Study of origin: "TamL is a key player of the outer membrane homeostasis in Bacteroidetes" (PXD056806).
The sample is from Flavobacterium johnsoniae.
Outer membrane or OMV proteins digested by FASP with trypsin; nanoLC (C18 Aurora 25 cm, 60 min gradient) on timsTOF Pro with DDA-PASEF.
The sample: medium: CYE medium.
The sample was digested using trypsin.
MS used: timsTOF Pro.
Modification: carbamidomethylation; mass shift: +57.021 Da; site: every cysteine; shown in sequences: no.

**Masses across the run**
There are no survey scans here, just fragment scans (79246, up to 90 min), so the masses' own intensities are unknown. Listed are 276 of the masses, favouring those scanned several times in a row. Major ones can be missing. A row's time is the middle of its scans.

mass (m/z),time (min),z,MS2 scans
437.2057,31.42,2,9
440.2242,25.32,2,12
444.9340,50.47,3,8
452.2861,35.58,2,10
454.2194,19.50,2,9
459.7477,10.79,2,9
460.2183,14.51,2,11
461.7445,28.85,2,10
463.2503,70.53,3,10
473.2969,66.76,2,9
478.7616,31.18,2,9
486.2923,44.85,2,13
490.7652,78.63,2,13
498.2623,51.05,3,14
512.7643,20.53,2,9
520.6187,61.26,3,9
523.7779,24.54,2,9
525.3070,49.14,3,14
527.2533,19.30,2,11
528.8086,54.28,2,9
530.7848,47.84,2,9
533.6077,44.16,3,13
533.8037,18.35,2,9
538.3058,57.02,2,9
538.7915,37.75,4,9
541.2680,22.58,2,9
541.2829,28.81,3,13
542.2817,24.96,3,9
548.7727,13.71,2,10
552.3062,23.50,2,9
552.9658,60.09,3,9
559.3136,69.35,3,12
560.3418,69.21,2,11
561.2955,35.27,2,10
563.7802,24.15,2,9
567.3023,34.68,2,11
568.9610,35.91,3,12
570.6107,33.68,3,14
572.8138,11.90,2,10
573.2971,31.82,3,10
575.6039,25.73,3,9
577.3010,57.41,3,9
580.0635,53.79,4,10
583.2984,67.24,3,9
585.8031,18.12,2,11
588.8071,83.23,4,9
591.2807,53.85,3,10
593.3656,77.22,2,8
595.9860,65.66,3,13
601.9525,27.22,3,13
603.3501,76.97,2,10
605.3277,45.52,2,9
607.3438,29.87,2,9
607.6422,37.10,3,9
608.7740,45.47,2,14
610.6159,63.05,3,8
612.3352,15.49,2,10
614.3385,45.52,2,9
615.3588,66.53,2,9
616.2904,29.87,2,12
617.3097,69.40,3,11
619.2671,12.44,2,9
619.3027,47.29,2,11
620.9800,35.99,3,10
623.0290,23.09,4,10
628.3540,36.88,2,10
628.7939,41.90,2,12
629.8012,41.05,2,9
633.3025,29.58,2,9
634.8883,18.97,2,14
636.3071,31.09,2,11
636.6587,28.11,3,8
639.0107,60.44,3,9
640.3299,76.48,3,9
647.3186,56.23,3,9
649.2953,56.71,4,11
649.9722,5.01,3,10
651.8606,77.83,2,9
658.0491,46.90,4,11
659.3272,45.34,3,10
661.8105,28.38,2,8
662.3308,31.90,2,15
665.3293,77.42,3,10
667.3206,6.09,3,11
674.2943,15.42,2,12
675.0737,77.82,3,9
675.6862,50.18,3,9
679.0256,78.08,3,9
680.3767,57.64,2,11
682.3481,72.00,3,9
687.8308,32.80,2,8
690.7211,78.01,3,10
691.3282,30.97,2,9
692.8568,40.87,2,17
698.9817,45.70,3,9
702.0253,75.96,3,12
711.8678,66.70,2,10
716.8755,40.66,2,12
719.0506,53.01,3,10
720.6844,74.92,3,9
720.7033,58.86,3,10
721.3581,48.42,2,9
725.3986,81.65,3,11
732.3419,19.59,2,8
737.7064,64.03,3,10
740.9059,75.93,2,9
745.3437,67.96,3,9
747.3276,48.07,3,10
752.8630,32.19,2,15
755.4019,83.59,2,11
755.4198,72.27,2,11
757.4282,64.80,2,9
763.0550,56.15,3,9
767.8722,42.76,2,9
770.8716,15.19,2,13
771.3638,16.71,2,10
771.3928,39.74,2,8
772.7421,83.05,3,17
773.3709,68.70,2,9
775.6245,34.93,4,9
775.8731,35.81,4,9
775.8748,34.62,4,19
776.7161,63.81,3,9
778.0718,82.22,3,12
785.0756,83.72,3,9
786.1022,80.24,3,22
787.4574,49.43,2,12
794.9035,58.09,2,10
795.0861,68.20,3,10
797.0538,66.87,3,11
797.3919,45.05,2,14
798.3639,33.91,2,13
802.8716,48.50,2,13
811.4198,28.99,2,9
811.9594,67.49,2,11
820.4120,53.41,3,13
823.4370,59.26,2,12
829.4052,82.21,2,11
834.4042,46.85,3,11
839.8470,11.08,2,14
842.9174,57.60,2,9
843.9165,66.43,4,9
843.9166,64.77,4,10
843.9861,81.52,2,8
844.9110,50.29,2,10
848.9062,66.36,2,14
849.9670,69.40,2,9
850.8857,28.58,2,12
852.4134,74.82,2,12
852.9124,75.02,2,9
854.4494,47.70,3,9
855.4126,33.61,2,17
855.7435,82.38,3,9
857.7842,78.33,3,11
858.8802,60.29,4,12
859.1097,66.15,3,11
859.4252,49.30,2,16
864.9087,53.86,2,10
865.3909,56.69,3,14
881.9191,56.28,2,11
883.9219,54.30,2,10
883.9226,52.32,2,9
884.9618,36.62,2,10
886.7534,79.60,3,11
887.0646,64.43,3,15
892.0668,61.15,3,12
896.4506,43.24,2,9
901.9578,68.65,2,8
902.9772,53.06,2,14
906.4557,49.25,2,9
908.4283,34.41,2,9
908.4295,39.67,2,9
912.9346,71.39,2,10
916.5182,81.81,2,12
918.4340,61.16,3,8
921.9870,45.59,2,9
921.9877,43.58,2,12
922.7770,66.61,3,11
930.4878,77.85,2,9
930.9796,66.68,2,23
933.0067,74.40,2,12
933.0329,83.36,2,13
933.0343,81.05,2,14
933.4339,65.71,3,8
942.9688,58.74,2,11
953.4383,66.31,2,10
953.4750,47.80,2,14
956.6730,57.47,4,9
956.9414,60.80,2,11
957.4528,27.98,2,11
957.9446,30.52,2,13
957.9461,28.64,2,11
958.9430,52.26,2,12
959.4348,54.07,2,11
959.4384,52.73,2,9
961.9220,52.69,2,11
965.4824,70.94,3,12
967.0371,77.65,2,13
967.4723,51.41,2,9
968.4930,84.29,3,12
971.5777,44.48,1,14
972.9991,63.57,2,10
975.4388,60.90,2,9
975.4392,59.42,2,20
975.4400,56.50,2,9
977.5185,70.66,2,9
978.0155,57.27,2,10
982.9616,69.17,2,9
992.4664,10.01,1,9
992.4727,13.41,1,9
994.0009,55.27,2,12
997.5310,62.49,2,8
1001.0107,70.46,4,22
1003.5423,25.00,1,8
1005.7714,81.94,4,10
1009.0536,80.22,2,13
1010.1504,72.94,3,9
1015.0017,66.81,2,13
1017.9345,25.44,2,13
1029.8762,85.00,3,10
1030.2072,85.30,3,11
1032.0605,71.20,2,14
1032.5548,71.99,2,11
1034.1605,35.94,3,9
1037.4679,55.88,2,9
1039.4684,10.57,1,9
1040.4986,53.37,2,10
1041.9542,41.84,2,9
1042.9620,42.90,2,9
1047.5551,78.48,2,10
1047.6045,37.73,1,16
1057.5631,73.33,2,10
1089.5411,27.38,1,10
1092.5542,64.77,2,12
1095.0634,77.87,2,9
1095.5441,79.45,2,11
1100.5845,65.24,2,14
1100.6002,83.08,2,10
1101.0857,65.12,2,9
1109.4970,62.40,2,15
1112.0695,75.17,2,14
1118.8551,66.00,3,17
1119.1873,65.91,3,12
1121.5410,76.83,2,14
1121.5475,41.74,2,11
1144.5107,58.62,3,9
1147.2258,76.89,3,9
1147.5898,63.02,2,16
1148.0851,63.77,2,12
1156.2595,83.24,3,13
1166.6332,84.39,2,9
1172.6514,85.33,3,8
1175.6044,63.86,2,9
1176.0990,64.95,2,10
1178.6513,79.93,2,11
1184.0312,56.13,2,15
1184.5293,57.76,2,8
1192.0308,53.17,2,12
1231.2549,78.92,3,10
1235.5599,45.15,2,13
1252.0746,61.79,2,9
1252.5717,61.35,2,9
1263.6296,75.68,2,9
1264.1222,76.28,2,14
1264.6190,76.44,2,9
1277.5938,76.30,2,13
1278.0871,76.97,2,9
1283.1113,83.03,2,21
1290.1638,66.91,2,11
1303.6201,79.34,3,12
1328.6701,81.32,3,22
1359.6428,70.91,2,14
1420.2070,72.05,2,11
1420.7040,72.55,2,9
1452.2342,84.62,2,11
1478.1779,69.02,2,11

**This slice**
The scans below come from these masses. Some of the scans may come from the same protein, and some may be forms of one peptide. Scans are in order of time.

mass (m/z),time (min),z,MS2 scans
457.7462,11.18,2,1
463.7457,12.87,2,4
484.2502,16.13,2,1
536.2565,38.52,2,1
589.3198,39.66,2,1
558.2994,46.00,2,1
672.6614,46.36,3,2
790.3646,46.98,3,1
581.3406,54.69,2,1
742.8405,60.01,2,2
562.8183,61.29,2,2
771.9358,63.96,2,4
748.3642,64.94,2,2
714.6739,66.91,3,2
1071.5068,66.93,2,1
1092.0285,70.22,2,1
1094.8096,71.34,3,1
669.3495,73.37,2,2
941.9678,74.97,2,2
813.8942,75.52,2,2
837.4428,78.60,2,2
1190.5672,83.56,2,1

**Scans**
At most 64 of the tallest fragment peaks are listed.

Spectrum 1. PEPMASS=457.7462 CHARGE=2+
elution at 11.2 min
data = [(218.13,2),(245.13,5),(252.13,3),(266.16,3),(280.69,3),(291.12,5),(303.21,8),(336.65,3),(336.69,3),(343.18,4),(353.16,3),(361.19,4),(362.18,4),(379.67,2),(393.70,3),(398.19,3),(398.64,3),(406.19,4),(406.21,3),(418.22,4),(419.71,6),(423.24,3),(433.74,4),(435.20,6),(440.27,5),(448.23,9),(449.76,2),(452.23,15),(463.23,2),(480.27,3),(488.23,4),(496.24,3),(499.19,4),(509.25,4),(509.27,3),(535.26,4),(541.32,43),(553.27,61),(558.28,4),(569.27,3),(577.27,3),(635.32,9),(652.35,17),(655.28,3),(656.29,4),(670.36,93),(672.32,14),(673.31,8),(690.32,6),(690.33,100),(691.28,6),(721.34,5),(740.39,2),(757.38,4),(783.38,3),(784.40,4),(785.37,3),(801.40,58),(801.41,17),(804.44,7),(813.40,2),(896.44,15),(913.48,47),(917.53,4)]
Labelled peaks: {"y(2)": 303.21, "y(3)": 440.27, "y(4)": 541.32, "y(5)": 670.36, "y(6)": 801.41, "b(2)": 245.13, "b(6)": 740.39, "y(3)-NH3": 423.24, "y(5)-H2O": 652.35, "y(6)-H2O": 783.38, "b(6)-NH3 2+": 362.18, "int. METH": 499.19}
Peptide candidates:
#1 LMETHKR	confident

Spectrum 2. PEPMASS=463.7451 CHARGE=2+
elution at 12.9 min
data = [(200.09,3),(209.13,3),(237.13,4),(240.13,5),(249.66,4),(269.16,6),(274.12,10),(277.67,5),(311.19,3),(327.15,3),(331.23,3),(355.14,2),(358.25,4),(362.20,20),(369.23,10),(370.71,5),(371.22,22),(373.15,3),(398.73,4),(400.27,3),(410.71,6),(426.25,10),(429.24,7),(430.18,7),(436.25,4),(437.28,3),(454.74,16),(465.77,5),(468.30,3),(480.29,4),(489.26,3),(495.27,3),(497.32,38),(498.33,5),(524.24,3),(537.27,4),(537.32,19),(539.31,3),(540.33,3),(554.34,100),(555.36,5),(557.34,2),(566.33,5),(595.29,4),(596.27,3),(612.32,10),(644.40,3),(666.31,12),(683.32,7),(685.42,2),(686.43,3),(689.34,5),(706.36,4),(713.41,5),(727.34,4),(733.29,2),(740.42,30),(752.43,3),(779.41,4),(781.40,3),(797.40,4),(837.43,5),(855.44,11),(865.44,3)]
Labelled peaks: {"y(3)": 400.27, "y(4)": 497.32, "y(5)": 554.34, "y(5) 2+": 277.67, "y(6)": 740.42, "y(6) 2+": 370.71, "y(7)": 855.44, "b(3)": 373.15, "b(4)": 430.18, "b(6)": 683.32, "y(4)-NH3": 480.29, "y(5)-NH3": 537.32, "y(5)-NH3 2+": 269.16, "y(6)-NH3 2+": 362.20, "y(7)-H2O": 837.43, "b(3)-H2O": 355.14, "prec-H2O 2+": 454.74}
Peptide candidates:
#1 ADWGPRPK	confident

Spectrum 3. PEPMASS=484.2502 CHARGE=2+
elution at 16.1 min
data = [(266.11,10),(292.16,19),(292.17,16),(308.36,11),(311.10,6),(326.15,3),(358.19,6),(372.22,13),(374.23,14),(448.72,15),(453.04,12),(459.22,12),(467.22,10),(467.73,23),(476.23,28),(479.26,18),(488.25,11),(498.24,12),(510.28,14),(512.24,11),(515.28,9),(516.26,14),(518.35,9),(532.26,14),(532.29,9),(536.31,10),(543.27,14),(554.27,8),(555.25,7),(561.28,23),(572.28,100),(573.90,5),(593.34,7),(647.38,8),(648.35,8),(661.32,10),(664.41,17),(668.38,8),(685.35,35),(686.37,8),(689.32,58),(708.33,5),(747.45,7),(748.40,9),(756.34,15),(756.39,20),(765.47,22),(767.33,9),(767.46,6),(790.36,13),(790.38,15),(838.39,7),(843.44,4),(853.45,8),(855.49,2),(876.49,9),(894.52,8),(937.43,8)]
Labelled peaks: {"y(5)": 572.28, "y(6)": 685.35, "y(7)": 756.39, "y(8)": 853.45, "y(5)-H2O": 554.27, "y(5)-NH3": 555.25, "b(3)-NH3": 266.11}
Peptide candidates:
#1 NPALPDGQR	confident

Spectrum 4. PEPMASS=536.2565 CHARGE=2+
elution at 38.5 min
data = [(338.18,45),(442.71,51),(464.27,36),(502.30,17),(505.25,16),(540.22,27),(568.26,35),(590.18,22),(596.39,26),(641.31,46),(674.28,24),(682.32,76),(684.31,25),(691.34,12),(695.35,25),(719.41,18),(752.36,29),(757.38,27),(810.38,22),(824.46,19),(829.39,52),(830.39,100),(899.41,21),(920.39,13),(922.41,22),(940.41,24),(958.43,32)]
Labelled peaks: {"y(2)": 338.18, "y(4)": 568.26, "y(5)": 682.32, "y(6)": 829.39, "y(7)": 958.43, "y(7)-H2O": 940.41}
Peptide candidates:
#1 LEFNTEYR	confident

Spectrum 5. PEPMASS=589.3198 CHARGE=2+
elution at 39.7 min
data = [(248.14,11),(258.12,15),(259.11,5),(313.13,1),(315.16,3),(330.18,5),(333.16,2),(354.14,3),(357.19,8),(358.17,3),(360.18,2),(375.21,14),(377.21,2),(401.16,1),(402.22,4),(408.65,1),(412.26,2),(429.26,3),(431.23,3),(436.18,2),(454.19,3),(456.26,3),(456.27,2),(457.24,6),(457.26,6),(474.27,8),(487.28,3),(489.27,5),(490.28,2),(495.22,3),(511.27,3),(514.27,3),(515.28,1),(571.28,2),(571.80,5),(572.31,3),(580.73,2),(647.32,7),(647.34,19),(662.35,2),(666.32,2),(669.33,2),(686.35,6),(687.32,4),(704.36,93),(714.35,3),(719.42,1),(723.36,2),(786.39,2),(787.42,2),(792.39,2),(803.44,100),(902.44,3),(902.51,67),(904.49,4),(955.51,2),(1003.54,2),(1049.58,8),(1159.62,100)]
Labelled peaks: {"y(4)": 489.27, "y(6)": 647.34, "y(7)": 704.36, "y(8)": 803.44, "y(8) 2+": 402.22, "y(9)": 902.51, "y(10)": 1049.58, "b(3)": 375.21, "b(4)": 474.27, "b(10)": 1003.54, "y(5)-H2O": 572.31, "y(7)-H2O": 686.35, "b(2)-H2O": 258.12, "b(2)-NH3": 259.11, "b(3)-H2O": 357.19, "b(3)-NH3": 358.17, "b(4)-H2O": 456.26, "b(4)-NH3": 457.24, "b(5)-NH3": 514.27, "b(6)-NH3": 571.28, "a(2)": 248.14}
Peptide candidates:
#1 QFVVGGTNSIR	confident

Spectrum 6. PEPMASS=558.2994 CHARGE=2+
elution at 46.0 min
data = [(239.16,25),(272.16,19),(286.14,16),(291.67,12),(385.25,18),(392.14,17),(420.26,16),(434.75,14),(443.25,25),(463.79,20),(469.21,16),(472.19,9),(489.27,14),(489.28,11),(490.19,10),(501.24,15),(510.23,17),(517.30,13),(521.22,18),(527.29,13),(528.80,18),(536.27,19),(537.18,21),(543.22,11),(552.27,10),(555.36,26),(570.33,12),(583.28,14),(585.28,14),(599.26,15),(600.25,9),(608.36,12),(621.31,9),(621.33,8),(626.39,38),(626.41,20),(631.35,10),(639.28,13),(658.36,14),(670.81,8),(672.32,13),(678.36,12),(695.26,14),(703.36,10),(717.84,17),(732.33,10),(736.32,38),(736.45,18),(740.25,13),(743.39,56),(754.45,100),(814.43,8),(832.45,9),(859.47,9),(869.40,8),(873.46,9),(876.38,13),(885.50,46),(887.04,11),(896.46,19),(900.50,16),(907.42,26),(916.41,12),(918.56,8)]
Labelled peaks: {"y(3)": 385.25, "y(5)": 555.36, "y(6)": 626.41, "y(7)": 754.45, "y(8)": 885.50, "y(8) 2+": 443.25, "b(4)-H2O": 472.19, "b(5)-H2O": 543.22, "b(6)-H2O": 600.25}
Peptide candidates:
#1 ETMQAGLLPR	confident

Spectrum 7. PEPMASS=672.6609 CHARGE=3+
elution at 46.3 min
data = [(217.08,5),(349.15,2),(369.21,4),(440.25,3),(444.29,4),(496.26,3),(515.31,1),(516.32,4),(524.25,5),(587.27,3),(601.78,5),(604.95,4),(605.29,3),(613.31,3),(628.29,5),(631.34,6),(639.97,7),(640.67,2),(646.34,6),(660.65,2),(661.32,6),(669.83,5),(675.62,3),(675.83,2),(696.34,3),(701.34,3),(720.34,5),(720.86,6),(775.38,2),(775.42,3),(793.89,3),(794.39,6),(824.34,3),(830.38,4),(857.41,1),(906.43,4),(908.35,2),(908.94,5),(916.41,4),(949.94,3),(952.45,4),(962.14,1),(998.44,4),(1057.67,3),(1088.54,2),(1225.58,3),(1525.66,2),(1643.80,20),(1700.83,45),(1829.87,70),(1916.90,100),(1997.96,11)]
Labelled peaks: {"y(4)": 444.29, "y(5)": 515.31, "y(11)": 1088.54, "y(12)": 1225.58, "y(13) 2+": 669.83, "y(15) 2+": 793.89, "y(16)": 1643.80, "y(17)": 1700.83, "y(18)": 1829.87, "y(19)": 1916.90, "b(17) 2+": 830.38, "y(13)-NH3 2+": 661.32, "y(18)-H2O 2+": 906.43, "y(19)-H2O 2+": 949.94, "int. ASPL": 369.21, "y(15) 2+ isotope": 794.39}
Peptide candidates:
#1 VSEGGFTLHSGEANDASPLK	confident

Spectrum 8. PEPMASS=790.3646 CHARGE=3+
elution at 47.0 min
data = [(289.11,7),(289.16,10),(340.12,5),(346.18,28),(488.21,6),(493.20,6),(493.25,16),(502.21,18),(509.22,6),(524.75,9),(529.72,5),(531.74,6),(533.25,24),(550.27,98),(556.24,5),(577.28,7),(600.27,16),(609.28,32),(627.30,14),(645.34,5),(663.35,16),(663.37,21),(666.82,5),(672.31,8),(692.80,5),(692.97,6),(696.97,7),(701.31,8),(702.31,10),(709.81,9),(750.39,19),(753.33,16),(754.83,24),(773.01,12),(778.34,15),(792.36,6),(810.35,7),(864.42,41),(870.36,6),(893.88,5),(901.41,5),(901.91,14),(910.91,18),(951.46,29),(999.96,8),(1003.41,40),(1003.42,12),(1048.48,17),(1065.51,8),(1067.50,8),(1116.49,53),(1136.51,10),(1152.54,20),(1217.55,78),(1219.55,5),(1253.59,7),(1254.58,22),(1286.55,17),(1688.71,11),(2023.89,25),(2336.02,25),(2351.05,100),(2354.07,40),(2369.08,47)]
Labelled peaks: none
Peptide candidates: no confident match

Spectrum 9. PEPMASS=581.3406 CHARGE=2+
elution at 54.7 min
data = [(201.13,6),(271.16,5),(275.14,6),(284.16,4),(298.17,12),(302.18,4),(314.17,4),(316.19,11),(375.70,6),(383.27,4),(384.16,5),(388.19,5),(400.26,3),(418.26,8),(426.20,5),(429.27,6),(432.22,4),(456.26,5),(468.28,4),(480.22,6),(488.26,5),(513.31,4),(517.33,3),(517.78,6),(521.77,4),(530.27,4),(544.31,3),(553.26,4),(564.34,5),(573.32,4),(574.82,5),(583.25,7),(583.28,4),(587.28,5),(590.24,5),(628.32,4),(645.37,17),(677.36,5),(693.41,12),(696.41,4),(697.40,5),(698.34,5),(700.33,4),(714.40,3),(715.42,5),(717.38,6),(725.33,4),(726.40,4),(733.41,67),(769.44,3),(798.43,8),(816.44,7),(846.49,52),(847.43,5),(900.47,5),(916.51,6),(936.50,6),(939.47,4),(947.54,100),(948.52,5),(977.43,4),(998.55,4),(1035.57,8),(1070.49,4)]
Labelled peaks: {"y(4)": 418.26, "y(5)": 517.33, "y(7)": 733.41, "y(8)": 846.49, "y(9)": 947.54, "b(3)": 316.19, "b(4)": 429.27, "b(3)-H2O": 298.17, "b(7)-H2O": 726.40}
Peptide candidates:
#1 TITISEVAISK	confident

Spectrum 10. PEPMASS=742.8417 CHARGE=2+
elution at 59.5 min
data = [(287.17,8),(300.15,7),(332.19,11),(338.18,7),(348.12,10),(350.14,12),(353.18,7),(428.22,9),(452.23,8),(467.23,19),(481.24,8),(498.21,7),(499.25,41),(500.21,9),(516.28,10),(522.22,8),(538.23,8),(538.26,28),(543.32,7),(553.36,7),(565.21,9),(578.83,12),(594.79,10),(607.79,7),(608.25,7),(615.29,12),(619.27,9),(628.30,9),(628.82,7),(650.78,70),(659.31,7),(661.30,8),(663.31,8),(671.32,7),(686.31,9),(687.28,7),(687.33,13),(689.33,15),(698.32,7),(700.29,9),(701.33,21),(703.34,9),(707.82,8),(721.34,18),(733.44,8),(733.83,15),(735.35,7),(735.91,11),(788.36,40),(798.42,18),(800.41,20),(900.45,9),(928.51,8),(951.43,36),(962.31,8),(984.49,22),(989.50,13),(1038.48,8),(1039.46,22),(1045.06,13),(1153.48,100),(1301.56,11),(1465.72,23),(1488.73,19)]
Labelled peaks: {"y(2)": 338.18, "y(3)": 467.23, "y(4)": 538.26, "y(5)": 701.33, "y(6)": 788.36, "y(7)": 951.43, "y(9)": 1153.48, "y(10) 2+": 650.78, "b(3)": 332.19, "y(11)-H2O 2+": 698.32, "prec-H2O 2+": 733.83, "int. FN[+0.9840]S": 350.14}
Peptide candidates:
#1 ALFN[+0.9840]SYSYAEYR	probable

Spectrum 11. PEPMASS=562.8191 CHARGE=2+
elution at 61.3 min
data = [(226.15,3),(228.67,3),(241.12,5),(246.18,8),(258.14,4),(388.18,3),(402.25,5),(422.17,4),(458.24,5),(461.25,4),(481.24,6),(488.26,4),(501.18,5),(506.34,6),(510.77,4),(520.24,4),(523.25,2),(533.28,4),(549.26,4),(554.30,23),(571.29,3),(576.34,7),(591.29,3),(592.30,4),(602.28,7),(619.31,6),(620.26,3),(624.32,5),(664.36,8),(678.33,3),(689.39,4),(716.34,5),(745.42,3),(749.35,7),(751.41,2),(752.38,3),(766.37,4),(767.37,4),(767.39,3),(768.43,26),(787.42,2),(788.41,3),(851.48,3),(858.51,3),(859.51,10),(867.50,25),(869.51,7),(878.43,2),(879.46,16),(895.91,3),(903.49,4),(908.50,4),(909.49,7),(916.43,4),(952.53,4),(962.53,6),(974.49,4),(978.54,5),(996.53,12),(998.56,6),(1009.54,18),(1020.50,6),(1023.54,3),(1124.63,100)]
Labelled peaks: {"y(2)": 246.18, "y(4)": 506.34, "y(6)": 768.43, "y(7)": 867.50, "y(8)": 996.53, "b(2)": 258.14, "b(5)": 619.31, "b(6)": 766.37, "b(7)": 879.46, "b(8)": 978.54, "y(6)-NH3": 751.41, "b(2)-NH3": 241.12, "b(5)-NH3": 602.28, "b(6)-NH3": 749.35, "prec-NH3 2+": 554.30, "prec": 1124.63, "int. FDFI": 523.25}
Peptide candidates:
#1 KEVFDFIVK	confident

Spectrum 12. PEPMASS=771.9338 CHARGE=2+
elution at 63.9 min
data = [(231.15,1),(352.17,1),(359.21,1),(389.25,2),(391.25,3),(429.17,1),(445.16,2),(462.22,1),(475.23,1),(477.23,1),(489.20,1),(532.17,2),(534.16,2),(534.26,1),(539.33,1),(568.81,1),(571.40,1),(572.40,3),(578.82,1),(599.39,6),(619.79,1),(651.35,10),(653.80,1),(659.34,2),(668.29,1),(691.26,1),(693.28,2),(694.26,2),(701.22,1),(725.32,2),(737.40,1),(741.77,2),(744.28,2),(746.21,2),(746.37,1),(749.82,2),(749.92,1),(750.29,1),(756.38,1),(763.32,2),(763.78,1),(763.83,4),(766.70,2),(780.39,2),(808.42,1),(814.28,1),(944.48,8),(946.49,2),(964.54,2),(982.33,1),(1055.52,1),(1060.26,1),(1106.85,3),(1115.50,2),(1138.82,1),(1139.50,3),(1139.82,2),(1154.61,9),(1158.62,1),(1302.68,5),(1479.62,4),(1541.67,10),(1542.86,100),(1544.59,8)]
Labelled peaks: {"y(4)": 475.23, "y(6)": 659.34, "y(7)": 746.37, "y(9)": 944.48, "y(11)": 1154.61, "y(12) 2+": 651.35, "b(3)": 389.25, "b(5)": 599.39, "y(11)-H2O 2+": 568.81, "a(5)": 571.40, "prec": 1542.86}
Peptide candidates:
#1 KLFPIPTSALDANR	probable

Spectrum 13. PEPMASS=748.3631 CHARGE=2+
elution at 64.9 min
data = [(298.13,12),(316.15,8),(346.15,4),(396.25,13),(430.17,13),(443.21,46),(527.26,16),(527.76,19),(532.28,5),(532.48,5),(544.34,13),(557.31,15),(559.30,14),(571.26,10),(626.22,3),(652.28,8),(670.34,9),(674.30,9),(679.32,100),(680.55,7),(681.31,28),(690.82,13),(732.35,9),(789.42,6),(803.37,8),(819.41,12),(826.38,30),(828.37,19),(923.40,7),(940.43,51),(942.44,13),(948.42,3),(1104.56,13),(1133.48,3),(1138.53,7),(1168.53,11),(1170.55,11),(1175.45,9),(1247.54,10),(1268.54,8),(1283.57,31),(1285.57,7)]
Labelled peaks: {"y(6)": 679.32, "y(7)": 826.38, "y(8)": 940.43, "y(9) 2+": 527.26, "y(10)": 1168.53, "y(11)": 1283.57, "b(4)": 443.21, "b(6)": 670.34, "y(8)-NH3": 923.40, "y(9) 2+ isotope": 527.76}
Peptide candidates:
#1 VIDDINFGSSSWR	confident

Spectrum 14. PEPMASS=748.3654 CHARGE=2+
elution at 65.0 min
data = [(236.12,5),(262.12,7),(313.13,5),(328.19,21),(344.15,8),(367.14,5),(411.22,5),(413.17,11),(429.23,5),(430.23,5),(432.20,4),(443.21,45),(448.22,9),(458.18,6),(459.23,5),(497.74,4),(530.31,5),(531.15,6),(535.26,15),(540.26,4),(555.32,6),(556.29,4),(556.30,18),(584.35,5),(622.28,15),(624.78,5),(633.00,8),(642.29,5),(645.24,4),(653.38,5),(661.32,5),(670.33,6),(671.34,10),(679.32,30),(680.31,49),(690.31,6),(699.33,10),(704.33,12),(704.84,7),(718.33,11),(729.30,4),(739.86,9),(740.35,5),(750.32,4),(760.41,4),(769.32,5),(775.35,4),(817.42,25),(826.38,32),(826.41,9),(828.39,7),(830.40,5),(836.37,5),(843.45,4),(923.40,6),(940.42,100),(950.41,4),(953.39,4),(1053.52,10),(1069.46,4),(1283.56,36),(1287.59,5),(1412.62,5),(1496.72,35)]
Same precursor as scan 13 and at about the same time. Shared peaks include scan 13's b(4), y(6), y(7), y(8) and y(11).
Labelled peaks: {"y(3)": 448.22, "y(4)": 535.26, "y(5)": 622.28, "y(6)": 679.32, "y(7)": 826.38, "y(8)": 940.42, "y(9)": 1053.52, "y(11)": 1283.56, "y(11) 2+": 642.29, "b(3)": 328.19, "b(4)": 443.21, "b(5)": 556.30, "b(7)": 817.42, "y(3)-H2O": 430.23, "y(6)-H2O": 661.32, "y(8)-NH3": 923.40, "y(12)-NH3 2+": 690.31, "prec-NH3 2+": 739.86, "int. NF": 262.12, "int. IDD": 344.15}
Peptide candidates:
#1 VIDDINFGSSSWR	confident

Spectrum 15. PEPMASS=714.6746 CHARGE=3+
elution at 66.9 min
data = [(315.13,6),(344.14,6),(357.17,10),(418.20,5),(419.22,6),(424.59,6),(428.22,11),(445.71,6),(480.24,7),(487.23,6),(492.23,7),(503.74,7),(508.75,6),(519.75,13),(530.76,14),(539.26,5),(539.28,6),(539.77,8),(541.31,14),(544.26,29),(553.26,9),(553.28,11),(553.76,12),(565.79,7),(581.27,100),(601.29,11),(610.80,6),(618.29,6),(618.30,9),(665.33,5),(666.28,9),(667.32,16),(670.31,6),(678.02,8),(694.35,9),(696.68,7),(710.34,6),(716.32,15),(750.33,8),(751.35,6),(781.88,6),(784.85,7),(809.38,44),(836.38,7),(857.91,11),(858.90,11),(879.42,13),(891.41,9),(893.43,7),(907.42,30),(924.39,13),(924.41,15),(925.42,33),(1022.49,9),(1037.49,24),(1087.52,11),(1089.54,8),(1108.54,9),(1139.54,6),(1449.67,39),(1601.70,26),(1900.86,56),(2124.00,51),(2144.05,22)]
Labelled peaks: {"y(3)": 418.20, "y(4)": 581.27, "y(5)": 694.35, "y(6)": 809.38, "y(7)": 924.41, "y(8)": 1037.49, "y(10) 2+": 618.30, "y(13)": 1601.70, "y(14) 2+": 857.91, "y(15) 2+": 893.43, "y(16)": 1900.86, "b(4)": 357.17, "b(5)": 428.22, "b(6)": 541.31, "b(9)": 907.42, "b(11) 2+": 553.26, "b(13) 2+": 667.32, "b(9)-NH3 2+": 445.71, "b(11)-H2O": 1087.52, "b(11)-H2O 2+": 544.26, "b(12)-NH3 2+": 601.29, "b(14)-NH3 2+": 716.32, "int. LDD": 344.14, "b(11) 2+ isotope": 553.76}
Peptide candidates:
#1 AGLDALDHNPTLDDIYNER	confident

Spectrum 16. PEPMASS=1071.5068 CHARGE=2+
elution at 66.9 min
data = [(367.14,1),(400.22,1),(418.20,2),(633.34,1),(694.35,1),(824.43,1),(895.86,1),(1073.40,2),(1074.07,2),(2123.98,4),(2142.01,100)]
Labelled peaks: {"y(3)": 418.20, "y(5)": 694.35, "prec": 2142.01}
Peptide candidates:
#1 AGLDALDHNPTLDDIYNER	possible

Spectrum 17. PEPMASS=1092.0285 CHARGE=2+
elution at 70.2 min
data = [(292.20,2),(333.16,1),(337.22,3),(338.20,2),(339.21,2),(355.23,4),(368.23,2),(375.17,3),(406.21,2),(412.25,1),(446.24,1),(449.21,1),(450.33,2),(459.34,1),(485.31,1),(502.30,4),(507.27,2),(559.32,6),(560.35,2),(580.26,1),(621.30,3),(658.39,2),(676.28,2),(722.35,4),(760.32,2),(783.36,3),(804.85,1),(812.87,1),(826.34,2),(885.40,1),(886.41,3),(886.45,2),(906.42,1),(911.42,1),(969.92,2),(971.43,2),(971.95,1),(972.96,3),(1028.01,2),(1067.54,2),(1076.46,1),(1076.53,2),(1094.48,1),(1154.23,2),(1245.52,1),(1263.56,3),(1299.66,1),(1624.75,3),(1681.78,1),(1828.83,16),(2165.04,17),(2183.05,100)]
Labelled peaks: {"y(3)": 406.21, "y(5)": 621.30, "y(6)": 722.35, "y(7)": 885.40, "y(10)": 1263.56, "y(13)": 1624.75, "y(13) 2+": 812.87, "y(14)": 1681.78, "y(15)": 1828.83, "y(17) 2+": 1028.01, "b(3)": 355.23, "b(4)": 502.30, "b(5)": 559.32, "y(15)-NH3 2+": 906.42, "b(3)-H2O": 337.22, "b(3)-NH3": 338.20, "prec": 2183.05}
Peptide candidates:
#1 QLIFGPTYNYTYTNTMQK	confident

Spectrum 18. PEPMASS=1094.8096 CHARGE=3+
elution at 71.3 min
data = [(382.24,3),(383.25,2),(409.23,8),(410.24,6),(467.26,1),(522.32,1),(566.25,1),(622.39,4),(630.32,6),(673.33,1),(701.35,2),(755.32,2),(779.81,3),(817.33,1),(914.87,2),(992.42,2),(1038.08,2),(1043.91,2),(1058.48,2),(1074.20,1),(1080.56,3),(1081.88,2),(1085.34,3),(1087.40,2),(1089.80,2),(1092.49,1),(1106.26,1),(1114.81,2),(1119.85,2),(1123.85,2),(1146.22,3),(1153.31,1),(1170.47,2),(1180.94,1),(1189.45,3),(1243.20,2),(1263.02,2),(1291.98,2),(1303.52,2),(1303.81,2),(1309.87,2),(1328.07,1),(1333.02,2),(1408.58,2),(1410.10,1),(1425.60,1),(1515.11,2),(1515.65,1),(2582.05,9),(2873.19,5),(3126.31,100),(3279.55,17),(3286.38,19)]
Labelled peaks: {"y(3)": 409.23, "y(4)": 522.32, "y(9)": 1080.56, "y(21) 2+": 1263.02, "y(22)": 2582.05, "y(24) 2+": 1408.58, "y(25)": 2873.19, "y(27) 2+": 1515.11, "y(28)": 3126.31, "b(5)": 410.24, "b(6)": 467.26, "b(7)": 630.32, "b(8)": 701.35, "b(12)": 1058.48}
Peptide candidates:
#1 GVPGVGYAGADNGWYDMNCMSSDEQVIPHR	probable

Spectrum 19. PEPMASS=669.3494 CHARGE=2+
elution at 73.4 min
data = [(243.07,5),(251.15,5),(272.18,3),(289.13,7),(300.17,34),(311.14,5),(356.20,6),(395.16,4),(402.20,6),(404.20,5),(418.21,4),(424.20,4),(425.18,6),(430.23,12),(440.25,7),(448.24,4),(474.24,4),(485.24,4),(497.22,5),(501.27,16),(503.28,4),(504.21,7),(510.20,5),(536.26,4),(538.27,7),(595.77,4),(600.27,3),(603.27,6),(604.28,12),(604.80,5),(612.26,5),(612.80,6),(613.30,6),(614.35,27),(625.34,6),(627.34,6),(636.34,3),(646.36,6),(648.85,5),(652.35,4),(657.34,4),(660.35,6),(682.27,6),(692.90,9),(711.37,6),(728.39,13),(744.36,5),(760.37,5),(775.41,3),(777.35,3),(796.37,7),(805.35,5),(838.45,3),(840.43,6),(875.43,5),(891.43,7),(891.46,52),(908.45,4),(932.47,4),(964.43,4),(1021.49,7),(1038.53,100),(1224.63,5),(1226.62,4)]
Labelled peaks: {"y(4)": 430.23, "y(5)": 501.27, "y(6)": 614.35, "y(7)": 728.39, "y(8)": 891.46, "y(9)": 1038.53, "y(10) 2+": 612.80, "b(2)": 300.17, "b(7)": 908.45, "y(7)-NH3": 711.37, "y(9)-NH3": 1021.49, "y(10)-NH3 2+": 604.28, "b(7)-NH3": 891.43, "a(2)": 272.18, "prec-H2O 2+": 660.35, "int. FY": 311.14, "int. FYN": 425.18, "int. WFY": 497.22, "y(10) 2+ isotope": 613.30}
Peptide candidates:
#1 LWFYNIAGEPK	confident

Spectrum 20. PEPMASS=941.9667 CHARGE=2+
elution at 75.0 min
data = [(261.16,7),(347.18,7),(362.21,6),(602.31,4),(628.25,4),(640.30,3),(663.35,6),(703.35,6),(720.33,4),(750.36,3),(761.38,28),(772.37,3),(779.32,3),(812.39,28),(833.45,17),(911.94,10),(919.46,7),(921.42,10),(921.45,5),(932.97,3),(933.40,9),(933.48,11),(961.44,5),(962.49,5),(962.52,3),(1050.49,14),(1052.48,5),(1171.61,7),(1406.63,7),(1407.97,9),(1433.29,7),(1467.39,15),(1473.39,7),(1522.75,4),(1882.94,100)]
Labelled peaks: {"y(5)": 663.35, "y(6)": 750.36, "y(8)": 921.45, "y(9)": 1050.49, "y(13) 2+": 761.38, "b(2)": 261.16, "b(3)": 362.21, "b(7)": 833.45, "b(8)": 962.49, "b(6)-NH3": 703.35, "prec-H2O 2+": 932.97, "prec": 1882.94}
Peptide candidates:
#1 FITPFNIEGNSEYVPR	probable

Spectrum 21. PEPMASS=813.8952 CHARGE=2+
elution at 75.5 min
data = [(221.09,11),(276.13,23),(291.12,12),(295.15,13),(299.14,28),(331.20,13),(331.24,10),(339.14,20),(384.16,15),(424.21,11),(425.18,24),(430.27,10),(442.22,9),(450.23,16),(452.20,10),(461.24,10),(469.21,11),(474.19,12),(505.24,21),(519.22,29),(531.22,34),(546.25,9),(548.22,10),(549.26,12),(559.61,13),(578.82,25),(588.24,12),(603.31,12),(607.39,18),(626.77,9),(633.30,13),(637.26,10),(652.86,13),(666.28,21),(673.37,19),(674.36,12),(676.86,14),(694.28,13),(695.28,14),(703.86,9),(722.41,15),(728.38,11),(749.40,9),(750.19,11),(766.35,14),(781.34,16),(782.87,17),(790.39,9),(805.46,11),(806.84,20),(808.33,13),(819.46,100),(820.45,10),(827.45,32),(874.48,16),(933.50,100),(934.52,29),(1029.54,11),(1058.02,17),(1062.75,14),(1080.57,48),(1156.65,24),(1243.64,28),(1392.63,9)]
Labelled peaks: {"y(3)": 331.24, "y(5)": 607.39, "y(6)": 722.41, "y(7)": 819.46, "y(8)": 933.50, "y(9)": 1080.57, "y(10)": 1243.64, "y(11) 2+": 703.86, "b(3)": 384.16, "b(5)": 694.28, "b(6)": 808.33, "b(11)-NH3": 1392.63, "int. YYFN": 588.24}
Peptide candidates:
#1 GYYYFNPDYILAK	confident
Probable co-eluting peptide: YGTFPSVSLGWVPSK, charge 2, m/z 812.92; its peaks: y(3) 331.20, y(4) 430.27, b(4) 469.21, y(6) 673.37

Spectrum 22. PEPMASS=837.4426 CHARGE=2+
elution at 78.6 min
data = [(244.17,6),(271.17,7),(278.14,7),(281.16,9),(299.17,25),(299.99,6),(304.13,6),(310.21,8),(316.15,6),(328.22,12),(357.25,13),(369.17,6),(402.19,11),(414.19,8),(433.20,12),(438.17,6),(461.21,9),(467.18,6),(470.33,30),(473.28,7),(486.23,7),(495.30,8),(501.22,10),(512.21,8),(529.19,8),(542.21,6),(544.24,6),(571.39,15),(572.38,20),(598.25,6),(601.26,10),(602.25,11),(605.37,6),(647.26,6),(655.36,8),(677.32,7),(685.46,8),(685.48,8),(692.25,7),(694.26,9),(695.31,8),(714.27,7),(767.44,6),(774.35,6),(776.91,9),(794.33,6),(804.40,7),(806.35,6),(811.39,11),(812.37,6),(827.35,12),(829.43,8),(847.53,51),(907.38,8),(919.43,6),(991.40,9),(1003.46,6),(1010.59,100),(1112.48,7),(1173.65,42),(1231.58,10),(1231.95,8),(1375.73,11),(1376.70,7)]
Labelled peaks: {"y(2)": 244.17, "y(3)": 357.25, "y(4)": 470.33, "y(5)": 571.39, "y(7)": 847.53, "y(8)": 1010.59, "y(9)": 1173.65, "y(11)": 1375.73, "b(3)": 299.17, "b(5)": 501.22, "b(7)": 827.35, "b(3)-H2O": 281.16, "b(6)-NH3": 647.26, "a(3)": 271.17, "int. LTL-H2O": 310.21, "int. LDS": 316.15, "int. LTL": 328.22, "int. DSYY": 529.19}
Peptide candidates:
#1 NALDSYYYLTLLPK	confident

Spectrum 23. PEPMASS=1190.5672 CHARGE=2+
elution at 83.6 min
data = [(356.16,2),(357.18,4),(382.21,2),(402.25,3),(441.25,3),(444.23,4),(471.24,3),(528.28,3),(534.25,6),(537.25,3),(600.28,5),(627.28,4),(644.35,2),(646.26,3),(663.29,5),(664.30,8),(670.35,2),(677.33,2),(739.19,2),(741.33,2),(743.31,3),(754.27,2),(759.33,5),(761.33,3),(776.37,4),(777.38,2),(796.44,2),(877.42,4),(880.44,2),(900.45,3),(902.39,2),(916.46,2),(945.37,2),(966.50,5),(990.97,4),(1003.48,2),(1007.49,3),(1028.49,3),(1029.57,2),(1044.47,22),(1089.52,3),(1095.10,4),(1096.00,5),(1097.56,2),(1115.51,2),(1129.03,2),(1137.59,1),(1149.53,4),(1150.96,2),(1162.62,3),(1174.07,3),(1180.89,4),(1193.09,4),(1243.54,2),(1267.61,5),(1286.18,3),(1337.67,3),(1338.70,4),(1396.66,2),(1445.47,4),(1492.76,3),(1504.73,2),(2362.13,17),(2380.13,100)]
Labelled peaks: {"y(4)": 534.25, "y(5)": 663.29, "y(6)": 776.37, "y(7)": 877.42, "y(9)": 1137.59, "y(13)": 1492.76, "y(17) 2+": 990.97, "b(7)": 759.33, "b(10)": 1044.47, "b(11)": 1115.51, "y(5)-NH3": 646.26, "b(6)-NH3": 627.28, "b(7)-H2O": 741.33, "prec": 2380.13}
Peptide candidates:
#1 GVDQLMDEGVAQLFTLEMNNR	confident

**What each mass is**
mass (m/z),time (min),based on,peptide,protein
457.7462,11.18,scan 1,LMETHKR,Thioredoxin family protein (A5FMG8)
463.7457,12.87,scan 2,ADWGPRPK,Thioredoxin family protein (A5FMG8)
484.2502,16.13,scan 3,NPALPDGQR,Surface antigen (D15) (A5FIP1)
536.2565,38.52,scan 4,LEFNTEYR,Surface antigen (D15) (A5FIP1)
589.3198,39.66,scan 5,QFVVGGTNSIR,Surface antigen (D15) (A5FIP1)
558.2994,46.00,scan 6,ETMQAGLLPR,Phospholipid/glycerol acyltransferase domain-containing protein (A0A1M5NVM8)
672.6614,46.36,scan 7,VSEGGFTLHSGEANDASPLK,RagB/SusD domain protein (A5FKM3)
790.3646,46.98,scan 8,no label,-
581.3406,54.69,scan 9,TITISEVAISK,Thioredoxin family protein (A5FMG8)
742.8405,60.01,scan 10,ALFN[+0.9840]SYSYAEYR,Thioredoxin family protein (A5FMG8)
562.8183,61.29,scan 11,KEVFDFIVK,RagB/SusD domain protein (A5FKM3)
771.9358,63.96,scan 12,KLFPIPTSALDANR,RagB/SusD domain protein (A5FKM3)
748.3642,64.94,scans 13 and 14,VIDDINFGSSSWR,Surface antigen (D15) (A5FIP1)
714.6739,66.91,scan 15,AGLDALDHNPTLDDIYNER,RagB/SusD domain protein (A5FKM3)
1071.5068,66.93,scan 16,AGLDALDHNPTLDDIYNER (uncertain),"RagB/SusD domain protein (A5FKM3), if the peptide is right"
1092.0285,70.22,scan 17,QLIFGPTYNYTYTNTMQK,Surface antigen (D15) (A5FIP1)
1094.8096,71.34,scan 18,GVPGVGYAGADNGWYDMNCMSSDEQVIPHR,RagB/SusD domain protein (A5FKM3)
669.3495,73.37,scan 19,LWFYNIAGEPK,Surface antigen (D15) (A5FIP1)
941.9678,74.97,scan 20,FITPFNIEGNSEYVPR,Surface antigen (D15) (A5FIP1)
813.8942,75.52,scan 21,GYYYFNPDYILAK,Surface antigen (D15) (A5FIP1)
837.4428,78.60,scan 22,NALDSYYYLTLLPK,Surface antigen (D15) (A5FIP1)
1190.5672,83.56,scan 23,GVDQLMDEGVAQLFTLEMNNR,prfC

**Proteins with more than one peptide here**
- Scans 1, 2, 9 and 10: 4 peptides of Thioredoxin family protein (Fjoh_0571, A5FMG8). These scans cover residues 8-19, 57-67, 146-153 and 158-164 of its 205 residues.
- Scans 3, 4, 5, 13, 14, 17, 19, 20, 21 and 22: 9 peptides of Surface antigen (D15) (Fjoh_1900, A5FIP1). These scans cover residues 83-93, 215-227, 345-358, 430-445, 518-535, 619-629, 662-669, 736-744 and 746-758 of its 772 residues.
- Scans 7, 11, 12, 15 and 18: 5 peptides of RagB/SusD domain protein (Fjoh_1212, A5FKM3). These scans cover residues 62-91, 186-194, 250-269, 428-446 and 481-494 of its 502 residues. Scan 16 may belong here too.